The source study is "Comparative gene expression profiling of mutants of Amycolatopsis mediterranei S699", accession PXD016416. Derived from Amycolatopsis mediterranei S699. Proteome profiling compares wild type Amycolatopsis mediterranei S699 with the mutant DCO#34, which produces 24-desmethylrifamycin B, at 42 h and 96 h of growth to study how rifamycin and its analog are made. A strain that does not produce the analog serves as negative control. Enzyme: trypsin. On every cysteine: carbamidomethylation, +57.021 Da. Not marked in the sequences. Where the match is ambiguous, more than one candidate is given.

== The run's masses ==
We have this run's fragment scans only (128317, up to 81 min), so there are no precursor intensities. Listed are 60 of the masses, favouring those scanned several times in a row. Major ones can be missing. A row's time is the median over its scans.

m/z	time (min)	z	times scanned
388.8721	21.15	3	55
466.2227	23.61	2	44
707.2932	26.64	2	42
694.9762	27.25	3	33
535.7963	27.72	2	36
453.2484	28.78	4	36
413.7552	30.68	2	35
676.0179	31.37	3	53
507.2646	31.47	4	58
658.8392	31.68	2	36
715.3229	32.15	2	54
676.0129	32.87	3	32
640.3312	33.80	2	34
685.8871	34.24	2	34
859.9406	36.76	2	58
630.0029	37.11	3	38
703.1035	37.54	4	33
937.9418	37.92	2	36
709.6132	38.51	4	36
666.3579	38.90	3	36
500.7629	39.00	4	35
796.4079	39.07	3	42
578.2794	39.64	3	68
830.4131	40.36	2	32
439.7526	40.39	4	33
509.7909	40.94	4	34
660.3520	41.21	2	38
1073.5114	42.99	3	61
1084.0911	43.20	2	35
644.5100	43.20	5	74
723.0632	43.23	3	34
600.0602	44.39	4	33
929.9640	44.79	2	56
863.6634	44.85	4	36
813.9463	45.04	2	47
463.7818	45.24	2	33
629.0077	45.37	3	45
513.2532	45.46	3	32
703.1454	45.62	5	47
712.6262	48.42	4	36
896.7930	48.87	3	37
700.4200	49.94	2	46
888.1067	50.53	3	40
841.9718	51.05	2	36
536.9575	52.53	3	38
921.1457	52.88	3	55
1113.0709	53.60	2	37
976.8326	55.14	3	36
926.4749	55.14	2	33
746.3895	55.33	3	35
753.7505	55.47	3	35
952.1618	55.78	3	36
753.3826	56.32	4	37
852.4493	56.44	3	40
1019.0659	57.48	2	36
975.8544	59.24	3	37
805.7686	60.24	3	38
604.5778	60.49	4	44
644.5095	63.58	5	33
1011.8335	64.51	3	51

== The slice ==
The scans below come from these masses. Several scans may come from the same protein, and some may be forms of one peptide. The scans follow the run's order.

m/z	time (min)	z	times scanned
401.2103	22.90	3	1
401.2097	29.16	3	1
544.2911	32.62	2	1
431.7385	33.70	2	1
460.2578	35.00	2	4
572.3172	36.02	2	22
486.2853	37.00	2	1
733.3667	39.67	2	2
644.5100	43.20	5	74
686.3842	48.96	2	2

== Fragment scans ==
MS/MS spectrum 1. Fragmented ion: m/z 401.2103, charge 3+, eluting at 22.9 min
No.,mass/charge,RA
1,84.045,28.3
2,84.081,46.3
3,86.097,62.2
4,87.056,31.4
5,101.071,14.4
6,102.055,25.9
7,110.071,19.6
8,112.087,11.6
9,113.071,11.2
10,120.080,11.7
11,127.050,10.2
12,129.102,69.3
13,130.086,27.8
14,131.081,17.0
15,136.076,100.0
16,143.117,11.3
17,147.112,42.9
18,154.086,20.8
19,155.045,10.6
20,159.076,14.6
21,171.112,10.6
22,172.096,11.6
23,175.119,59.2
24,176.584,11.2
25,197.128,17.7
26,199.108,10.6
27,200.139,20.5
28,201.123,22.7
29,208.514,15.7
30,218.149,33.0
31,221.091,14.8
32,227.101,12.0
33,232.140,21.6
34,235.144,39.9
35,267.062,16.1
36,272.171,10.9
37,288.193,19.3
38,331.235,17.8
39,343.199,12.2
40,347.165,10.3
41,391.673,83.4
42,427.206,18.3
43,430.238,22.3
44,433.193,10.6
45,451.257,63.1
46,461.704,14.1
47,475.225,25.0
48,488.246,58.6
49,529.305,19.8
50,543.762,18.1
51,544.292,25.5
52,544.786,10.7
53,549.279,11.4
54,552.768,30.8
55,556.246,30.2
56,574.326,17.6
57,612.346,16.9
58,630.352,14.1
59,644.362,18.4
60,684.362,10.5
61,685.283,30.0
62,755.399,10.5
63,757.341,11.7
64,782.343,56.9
Peptide call: NGETRPSELAK (prob. 0.99)
Ion assignments: {"y(1)": 147.112, "y(2)": 218.149, "y(3)": 331.235, "y(6)": 644.362, "y(8)^2": 451.257, "y(10)^2": 544.292, "y(1)-H2O": 129.102, "y(1)-NH3": 130.086, "y(2)-H2O": 200.139, "y(2)-NH3": 201.123, "b(2)-NH3": 155.045, "a(1)": 87.056, "Imm-E-H2O": 84.045, "Imm-K-NH3": 84.081, "Imm-L/I": 86.097, "Imm-E": 102.055, "Imm-R-NH3": 112.087}
Probable co-eluting peptide: RTTAVTVQDGR [z=3] - y(1) 175.119, y(2) 232.140, y(3) 347.165, b(4) 430.238, y(4) 475.225, b(5) 529.305, b(6) 630.352

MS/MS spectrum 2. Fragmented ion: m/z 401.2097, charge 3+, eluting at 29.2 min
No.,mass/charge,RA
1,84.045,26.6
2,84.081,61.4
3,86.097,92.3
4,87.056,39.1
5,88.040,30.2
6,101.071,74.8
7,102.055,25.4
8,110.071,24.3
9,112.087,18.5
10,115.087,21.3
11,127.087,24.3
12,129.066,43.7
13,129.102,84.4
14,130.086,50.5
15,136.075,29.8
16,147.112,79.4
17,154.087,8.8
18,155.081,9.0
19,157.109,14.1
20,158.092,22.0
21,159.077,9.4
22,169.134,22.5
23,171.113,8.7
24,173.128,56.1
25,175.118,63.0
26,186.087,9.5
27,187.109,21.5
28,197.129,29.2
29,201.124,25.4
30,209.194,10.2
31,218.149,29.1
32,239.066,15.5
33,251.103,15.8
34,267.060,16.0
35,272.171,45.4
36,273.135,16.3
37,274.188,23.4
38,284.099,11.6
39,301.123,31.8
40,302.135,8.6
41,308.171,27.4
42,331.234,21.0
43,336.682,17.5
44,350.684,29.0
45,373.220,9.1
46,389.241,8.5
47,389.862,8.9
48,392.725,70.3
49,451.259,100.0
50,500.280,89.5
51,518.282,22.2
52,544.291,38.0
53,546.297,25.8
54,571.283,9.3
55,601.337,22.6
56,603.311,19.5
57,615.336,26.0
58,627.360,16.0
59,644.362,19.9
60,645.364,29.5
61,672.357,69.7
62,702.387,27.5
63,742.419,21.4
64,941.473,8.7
The same precursor as scan 1, but 6 min later. The peaks in common include scan 1's y(1), y(2), y(3), y(6), y(8)^2 and y(10)^2.
Peptide call: NGETRPSELAK (prob. 0.99)
Ion assignments: {"y(1)": 147.112, "y(2)": 218.149, "y(3)": 331.234, "y(6)": 644.362, "y(8)^2": 451.259, "y(10)^2": 544.291, "y(1)-H2O": 129.102, "y(1)-NH3": 130.086, "y(2)-NH3": 201.124, "a(1)": 87.056, "Imm-E-H2O": 84.045, "Imm-K-NH3": 84.081, "Imm-L/I": 86.097, "Imm-E": 102.055, "Imm-R-NH3": 112.087}

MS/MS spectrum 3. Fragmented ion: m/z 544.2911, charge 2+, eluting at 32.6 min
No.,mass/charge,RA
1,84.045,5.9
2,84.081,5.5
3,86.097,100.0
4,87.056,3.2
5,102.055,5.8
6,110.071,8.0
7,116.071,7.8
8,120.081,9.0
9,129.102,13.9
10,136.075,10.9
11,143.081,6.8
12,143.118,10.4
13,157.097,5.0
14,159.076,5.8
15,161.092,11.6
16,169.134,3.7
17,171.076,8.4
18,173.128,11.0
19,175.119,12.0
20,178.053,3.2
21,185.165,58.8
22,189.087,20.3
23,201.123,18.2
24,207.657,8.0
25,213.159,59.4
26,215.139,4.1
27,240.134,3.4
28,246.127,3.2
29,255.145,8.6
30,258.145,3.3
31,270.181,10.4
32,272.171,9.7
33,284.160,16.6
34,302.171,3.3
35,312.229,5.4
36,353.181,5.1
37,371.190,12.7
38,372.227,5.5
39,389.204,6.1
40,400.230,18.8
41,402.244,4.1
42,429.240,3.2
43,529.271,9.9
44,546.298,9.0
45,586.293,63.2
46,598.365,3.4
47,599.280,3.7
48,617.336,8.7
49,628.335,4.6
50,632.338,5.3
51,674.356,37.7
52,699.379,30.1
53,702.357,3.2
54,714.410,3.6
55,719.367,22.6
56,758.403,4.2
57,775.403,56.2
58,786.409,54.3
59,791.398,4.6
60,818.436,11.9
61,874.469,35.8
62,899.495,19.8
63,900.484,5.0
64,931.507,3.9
Peptide call: STLSLGEGAPR (prob. 0.99)
Ion assignments: {"y(1)": 175.119, "y(2)": 272.171, "y(4)": 400.230, "y(5)": 529.271, "y(6)": 586.293, "y(7)": 699.379, "y(8)": 786.409, "y(9)": 899.495, "b(2)": 189.087, "b(3)": 302.171, "b(4)": 389.204, "y(2)-NH3": 255.145, "b(2)-H2O": 171.076, "b(3)-H2O": 284.160, "b(4)-H2O": 371.190, "a(2)": 161.092, "int(LS-CO)": 173.128, "int(LS)": 201.123, "int(TL)": 215.139, "int(SLG-H2O)": 240.134, "int(SLG)": 258.145, "Imm-E-H2O": 84.045, "Imm-L/I": 86.097, "Imm-E": 102.055}
Probable co-eluting peptide: VLVTGAGSGIGR [z=2] - b(2) 213.159, b(3) 312.229, y(4) 402.244, y(6) 546.298, y(7) 617.336, y(8) 674.356, y(9) 775.403, y(10) 874.469

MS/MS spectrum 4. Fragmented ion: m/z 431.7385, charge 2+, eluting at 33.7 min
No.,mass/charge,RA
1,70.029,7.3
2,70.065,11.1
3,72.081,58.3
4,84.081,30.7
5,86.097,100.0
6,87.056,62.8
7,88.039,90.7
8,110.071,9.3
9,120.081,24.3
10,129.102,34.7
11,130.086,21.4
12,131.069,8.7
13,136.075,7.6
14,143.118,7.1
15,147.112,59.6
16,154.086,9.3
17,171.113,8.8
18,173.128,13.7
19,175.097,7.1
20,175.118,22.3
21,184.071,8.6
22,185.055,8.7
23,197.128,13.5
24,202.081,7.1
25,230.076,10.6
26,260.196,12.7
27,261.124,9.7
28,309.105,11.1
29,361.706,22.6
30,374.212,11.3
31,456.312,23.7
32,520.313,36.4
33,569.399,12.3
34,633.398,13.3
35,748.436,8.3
Peptide call: no peptide assigned

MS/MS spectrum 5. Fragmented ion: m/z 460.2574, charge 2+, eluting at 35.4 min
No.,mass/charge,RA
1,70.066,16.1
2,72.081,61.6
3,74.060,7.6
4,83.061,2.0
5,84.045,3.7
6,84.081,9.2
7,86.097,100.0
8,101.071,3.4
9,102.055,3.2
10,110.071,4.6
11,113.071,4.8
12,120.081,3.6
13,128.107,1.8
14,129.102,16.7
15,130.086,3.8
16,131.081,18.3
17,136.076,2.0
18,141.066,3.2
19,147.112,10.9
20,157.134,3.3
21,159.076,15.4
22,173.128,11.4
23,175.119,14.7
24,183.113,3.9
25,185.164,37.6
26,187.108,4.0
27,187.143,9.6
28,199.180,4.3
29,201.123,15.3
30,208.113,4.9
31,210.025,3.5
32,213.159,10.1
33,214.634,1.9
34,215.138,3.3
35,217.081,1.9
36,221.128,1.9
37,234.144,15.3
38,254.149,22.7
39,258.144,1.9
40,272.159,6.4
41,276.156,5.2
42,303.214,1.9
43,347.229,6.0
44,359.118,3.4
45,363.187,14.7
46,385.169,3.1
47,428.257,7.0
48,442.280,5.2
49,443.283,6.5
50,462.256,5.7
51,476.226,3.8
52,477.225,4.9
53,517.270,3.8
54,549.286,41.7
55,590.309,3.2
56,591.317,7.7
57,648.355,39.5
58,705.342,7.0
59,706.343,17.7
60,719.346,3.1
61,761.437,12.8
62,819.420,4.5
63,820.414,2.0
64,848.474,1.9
Peptide call: ASLVSVSEK (prob. 0.99)
Ion assignments: {"y(1)": 147.112, "y(2)": 276.156, "y(3)": 363.187, "y(4)": 462.256, "y(5)": 549.286, "y(6)": 648.355, "y(7)": 761.437, "y(8)": 848.474, "b(2)": 159.076, "b(3)": 272.159, "y(1)-H2O": 129.102, "y(1)-NH3": 130.086, "y(2)-H2O": 258.144, "b(2)-H2O": 141.066, "b(3)-H2O": 254.149, "a(2)": 131.081, "int(SL-CO)": 173.128, "int(SL-H2O)": 183.113, "int(LV-CO)": 185.164, "int(VS)": 187.108, "int(SL)": 201.123, "int(LV)": 213.159, "int(SE)": 217.081, "Imm-V": 72.081, "Imm-E-H2O": 84.045, "Imm-K-NH3": 84.081, "Imm-L/I": 86.097, "Imm-E": 102.055}

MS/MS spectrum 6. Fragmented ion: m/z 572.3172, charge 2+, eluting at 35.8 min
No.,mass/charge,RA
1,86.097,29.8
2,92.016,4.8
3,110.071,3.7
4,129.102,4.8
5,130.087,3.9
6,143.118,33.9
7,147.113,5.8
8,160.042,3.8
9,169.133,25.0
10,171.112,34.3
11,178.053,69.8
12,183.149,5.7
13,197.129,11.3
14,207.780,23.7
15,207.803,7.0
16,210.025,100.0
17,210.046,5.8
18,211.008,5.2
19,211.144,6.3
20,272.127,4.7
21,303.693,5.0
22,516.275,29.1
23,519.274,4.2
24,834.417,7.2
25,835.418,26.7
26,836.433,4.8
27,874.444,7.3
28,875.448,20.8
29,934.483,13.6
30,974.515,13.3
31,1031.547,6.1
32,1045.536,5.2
Peptide call: no confident match

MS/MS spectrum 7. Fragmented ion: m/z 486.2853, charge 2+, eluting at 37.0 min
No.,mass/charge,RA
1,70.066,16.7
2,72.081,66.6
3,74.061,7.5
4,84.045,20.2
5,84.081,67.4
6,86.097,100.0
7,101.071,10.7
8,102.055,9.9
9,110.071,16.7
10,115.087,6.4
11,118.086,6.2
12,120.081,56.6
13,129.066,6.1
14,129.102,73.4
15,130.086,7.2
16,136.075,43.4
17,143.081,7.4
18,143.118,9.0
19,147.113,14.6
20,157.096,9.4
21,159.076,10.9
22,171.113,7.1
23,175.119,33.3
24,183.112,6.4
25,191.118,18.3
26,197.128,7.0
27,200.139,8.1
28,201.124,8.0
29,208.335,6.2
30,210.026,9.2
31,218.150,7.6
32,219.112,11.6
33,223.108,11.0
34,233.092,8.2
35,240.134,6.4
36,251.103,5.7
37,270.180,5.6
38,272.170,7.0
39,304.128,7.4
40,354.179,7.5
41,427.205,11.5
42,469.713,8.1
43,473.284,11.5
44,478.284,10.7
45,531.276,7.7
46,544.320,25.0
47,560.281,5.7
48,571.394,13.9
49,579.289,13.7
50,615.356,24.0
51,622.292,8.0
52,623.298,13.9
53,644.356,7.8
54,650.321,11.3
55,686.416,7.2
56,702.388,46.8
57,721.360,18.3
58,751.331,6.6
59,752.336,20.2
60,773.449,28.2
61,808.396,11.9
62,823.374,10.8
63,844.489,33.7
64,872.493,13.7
Peptide call: VGLSAAAVQR (prob. 0.99)
Ion assignments: {"y(1)": 175.119, "y(4)": 473.284, "y(5)": 544.320, "y(6)": 615.356, "y(7)": 702.388, "y(9)": 872.493, "b(2)": 157.096, "b(3)": 270.180, "a(2)": 129.102, "Imm-V": 72.081, "Imm-Q-NH3": 84.045, "Imm-L/I": 86.097, "Imm-Q": 101.071}
Probable co-eluting peptide: KASDALIVR [z=2] - b(2) 200.139, y(5) 571.394, y(6) 686.416, y(7) 773.449, y(8) 844.489

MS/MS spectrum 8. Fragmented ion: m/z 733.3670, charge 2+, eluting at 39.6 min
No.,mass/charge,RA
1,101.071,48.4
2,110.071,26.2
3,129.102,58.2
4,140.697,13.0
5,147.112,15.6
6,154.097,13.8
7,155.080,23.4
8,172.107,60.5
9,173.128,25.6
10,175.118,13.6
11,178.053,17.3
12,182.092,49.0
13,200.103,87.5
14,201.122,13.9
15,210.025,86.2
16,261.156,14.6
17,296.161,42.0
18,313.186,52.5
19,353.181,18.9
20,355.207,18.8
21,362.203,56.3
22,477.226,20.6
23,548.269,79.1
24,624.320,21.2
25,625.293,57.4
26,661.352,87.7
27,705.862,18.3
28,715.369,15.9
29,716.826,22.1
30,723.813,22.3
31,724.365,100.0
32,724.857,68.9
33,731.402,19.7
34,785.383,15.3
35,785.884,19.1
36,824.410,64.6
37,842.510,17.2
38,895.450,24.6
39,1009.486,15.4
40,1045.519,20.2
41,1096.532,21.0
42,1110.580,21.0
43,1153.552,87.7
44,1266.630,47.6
Peptide call: QALGSNAYLADTNK (prob. 0.99)
Ion assignments: {"y(1)": 147.112, "y(2)": 261.156, "y(3)": 362.203, "y(4)": 477.226, "y(5)": 548.269, "y(6)": 661.352, "y(7)": 824.410, "y(8)": 895.450, "y(9)": 1009.486, "y(10)": 1096.532, "y(11)": 1153.552, "y(12)": 1266.630, "b(2)": 200.103, "b(3)": 313.186, "y(1)-H2O": 129.102, "b(2)-H2O": 182.092, "b(3)-NH3": 296.161, "b(4)-NH3": 353.181, "b(7)-H2O": 624.320, "b(7)-NH3": 625.293, "a(1)": 101.071, "a(2)": 172.107, "parent-H2O^2": 724.365, "parent-NH3^2": 724.857}

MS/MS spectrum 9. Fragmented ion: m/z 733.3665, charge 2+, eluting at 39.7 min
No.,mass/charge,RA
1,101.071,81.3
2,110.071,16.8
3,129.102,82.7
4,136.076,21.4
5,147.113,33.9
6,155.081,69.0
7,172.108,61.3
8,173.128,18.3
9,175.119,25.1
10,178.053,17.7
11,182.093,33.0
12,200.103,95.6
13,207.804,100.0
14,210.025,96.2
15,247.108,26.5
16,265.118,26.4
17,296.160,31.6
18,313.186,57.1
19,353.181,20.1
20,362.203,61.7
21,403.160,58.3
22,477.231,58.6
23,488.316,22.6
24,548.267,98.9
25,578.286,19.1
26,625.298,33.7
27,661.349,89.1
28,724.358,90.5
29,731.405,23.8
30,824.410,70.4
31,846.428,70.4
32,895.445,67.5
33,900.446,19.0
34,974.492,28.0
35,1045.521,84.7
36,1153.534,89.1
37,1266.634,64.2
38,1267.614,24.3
The same precursor as scan 8 and at about the same time. Recurring here: scan 8's y(3), y(4), y(5), y(6), y(7), y(8), y(11) and y(12).
Peptide call: QALGSNAYLADTNK (prob. 0.99)
Ion assignments: {"y(1)": 147.113, "y(3)": 362.203, "y(4)": 477.231, "y(5)": 548.267, "y(6)": 661.349, "y(7)": 824.410, "y(8)": 895.445, "y(11)": 1153.534, "y(12)": 1266.634, "b(2)": 200.103, "b(3)": 313.186, "y(1)-H2O": 129.102, "b(2)-H2O": 182.093, "b(3)-NH3": 296.160, "b(4)-NH3": 353.181, "b(7)-NH3": 625.298, "b(9)-H2O": 900.446, "a(1)": 101.071, "a(2)": 172.108, "parent-H2O^2": 724.358, "Imm-Y": 136.076}

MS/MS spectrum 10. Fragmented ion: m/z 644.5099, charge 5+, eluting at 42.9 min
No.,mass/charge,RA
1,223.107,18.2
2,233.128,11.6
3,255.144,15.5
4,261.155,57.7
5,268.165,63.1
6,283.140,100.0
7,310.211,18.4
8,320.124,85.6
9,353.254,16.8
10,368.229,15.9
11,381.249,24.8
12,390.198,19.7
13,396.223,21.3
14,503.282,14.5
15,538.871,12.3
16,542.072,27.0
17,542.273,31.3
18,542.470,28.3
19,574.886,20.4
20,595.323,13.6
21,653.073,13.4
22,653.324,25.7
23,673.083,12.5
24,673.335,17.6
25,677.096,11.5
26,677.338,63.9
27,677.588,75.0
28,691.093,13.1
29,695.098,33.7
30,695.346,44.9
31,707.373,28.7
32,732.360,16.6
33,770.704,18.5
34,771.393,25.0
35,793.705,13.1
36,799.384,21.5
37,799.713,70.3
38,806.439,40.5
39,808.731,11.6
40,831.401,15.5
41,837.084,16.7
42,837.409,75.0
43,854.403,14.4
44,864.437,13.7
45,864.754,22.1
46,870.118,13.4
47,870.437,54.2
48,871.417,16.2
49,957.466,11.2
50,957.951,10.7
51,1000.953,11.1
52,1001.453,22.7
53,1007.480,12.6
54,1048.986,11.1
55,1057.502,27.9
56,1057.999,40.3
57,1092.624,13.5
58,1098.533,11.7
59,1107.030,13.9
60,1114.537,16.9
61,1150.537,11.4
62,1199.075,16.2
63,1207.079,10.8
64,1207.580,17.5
Peptide call: no confident match

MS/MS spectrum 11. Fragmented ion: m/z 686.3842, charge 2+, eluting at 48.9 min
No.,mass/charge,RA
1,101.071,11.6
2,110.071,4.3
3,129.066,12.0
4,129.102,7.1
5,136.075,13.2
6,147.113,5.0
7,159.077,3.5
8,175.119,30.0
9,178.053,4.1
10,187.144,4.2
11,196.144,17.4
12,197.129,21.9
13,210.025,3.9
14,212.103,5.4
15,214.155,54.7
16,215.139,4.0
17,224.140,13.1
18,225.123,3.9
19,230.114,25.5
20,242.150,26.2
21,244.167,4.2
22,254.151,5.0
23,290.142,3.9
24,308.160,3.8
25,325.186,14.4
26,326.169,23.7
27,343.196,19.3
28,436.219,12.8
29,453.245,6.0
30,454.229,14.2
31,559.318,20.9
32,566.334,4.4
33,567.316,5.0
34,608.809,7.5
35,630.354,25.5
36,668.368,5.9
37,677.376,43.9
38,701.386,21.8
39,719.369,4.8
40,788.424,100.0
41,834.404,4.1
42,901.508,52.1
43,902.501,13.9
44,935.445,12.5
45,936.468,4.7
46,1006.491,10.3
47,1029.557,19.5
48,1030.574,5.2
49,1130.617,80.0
Peptide call: QITQLSAAGLVDR (prob. 0.99)
Ion assignments: {"y(1)": 175.119, "y(2)": 290.142, "y(5)": 559.318, "y(6)": 630.354, "y(7)": 701.386, "y(8)": 788.424, "y(9)": 901.508, "y(10)": 1029.557, "y(11)": 1130.617, "b(2)": 242.150, "b(3)": 343.196, "b(2)-H2O": 224.140, "b(2)-NH3": 225.123, "b(3)-H2O": 325.186, "b(3)-NH3": 326.169, "b(4)-H2O": 453.245, "b(4)-NH3": 454.229, "b(5)-H2O": 566.334, "b(5)-NH3": 567.316, "a(1)": 101.071, "a(2)": 214.155, "parent-H2O^2": 677.376, "int(AG)": 129.066, "int(SA)": 159.077, "int(IT-CO)": 187.144, "int(IT-H2O)": 197.129, "int(TQ-H2O)": 212.103, "int(IT)": 215.139, "int(TQ)": 230.114}

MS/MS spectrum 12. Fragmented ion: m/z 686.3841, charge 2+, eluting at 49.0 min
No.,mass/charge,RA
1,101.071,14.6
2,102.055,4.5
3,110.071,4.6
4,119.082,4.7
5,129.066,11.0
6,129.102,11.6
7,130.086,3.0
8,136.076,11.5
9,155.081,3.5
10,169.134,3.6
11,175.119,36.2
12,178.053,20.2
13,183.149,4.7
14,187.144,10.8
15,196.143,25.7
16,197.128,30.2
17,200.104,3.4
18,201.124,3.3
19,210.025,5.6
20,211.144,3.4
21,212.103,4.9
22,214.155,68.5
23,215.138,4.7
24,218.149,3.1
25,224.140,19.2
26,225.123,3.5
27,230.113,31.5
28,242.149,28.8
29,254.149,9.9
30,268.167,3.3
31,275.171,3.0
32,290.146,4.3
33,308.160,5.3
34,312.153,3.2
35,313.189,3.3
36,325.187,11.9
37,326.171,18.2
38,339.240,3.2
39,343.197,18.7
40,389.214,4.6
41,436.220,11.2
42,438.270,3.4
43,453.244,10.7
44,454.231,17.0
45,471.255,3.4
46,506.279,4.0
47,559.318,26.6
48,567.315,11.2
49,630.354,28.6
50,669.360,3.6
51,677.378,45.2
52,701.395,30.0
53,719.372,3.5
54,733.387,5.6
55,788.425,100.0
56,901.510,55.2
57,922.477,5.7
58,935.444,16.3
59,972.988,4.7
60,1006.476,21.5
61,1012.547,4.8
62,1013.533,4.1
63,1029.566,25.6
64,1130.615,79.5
Same precursor as scan 11 and at about the same time. The peaks in common include that scan's y(2), y(5), y(6), y(7), y(8), y(9), y(10) and y(11).
Peptide call: QITQLSAAGLVDR (prob. 0.99)
Ion assignments: {"y(1)": 175.119, "y(2)": 290.146, "y(3)": 389.214, "y(5)": 559.318, "y(6)": 630.354, "y(7)": 701.395, "y(8)": 788.425, "y(9)": 901.510, "y(10)": 1029.566, "y(11)": 1130.615, "b(2)": 242.149, "b(3)": 343.197, "b(4)": 471.255, "y(10)-NH3": 1012.547, "y(10)-H2O^2": 506.279, "b(2)-H2O": 224.140, "b(2)-NH3": 225.123, "b(3)-H2O": 325.187, "b(3)-NH3": 326.171, "b(4)-H2O": 453.244, "b(4)-NH3": 454.231, "b(5)-NH3": 567.315, "a(1)": 101.071, "a(2)": 214.155, "parent-H2O^2": 677.378, "int(AG)": 129.066, "int(IT-CO)": 187.144, "int(IT-H2O)": 197.128, "int(AAG)": 200.104, "int(LS)": 201.124, "int(TQ-H2O)": 212.103, "int(IT)": 215.138, "int(TQ)": 230.113, "int(AAGL)": 313.189}

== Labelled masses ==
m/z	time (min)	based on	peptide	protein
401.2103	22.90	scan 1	NGETRPSELAK	MarR family transcriptional regulator (A0A9R0P7P2)
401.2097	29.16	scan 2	NGETRPSELAK	MarR family transcriptional regulator (A0A9R0P7P2)
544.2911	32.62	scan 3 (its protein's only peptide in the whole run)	STLSLGEGAPR	DUF3558 domain-containing protein (A0A9R0PB61) (rests on one peptide)
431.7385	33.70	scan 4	unlabelled	-
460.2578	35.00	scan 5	ASLVSVSEK	MarR family transcriptional regulator (A0A9R0P7P2)
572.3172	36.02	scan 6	unlabelled	-
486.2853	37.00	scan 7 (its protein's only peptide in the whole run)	VGLSAAAVQR	Lrp/AsnC family transcriptional regulator (A0A9R0NQG5) (rests on one peptide)
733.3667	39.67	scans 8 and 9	QALGSNAYLADTNK	MarR family transcriptional regulator (A0A9R0P7P2)
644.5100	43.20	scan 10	unlabelled	-
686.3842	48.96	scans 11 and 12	QITQLSAAGLVDR	MarR family transcriptional regulator (A0A9R0P7P2)

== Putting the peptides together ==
- Scans 1, 2, 5, 8, 9, 11 and 12: 4 peptides of MarR family transcriptional regulator (RAM_46965, A0A9R0P7P2). These scans cover residues 53-63, 75-87, 96-104 and 148-161 of its 161 residues.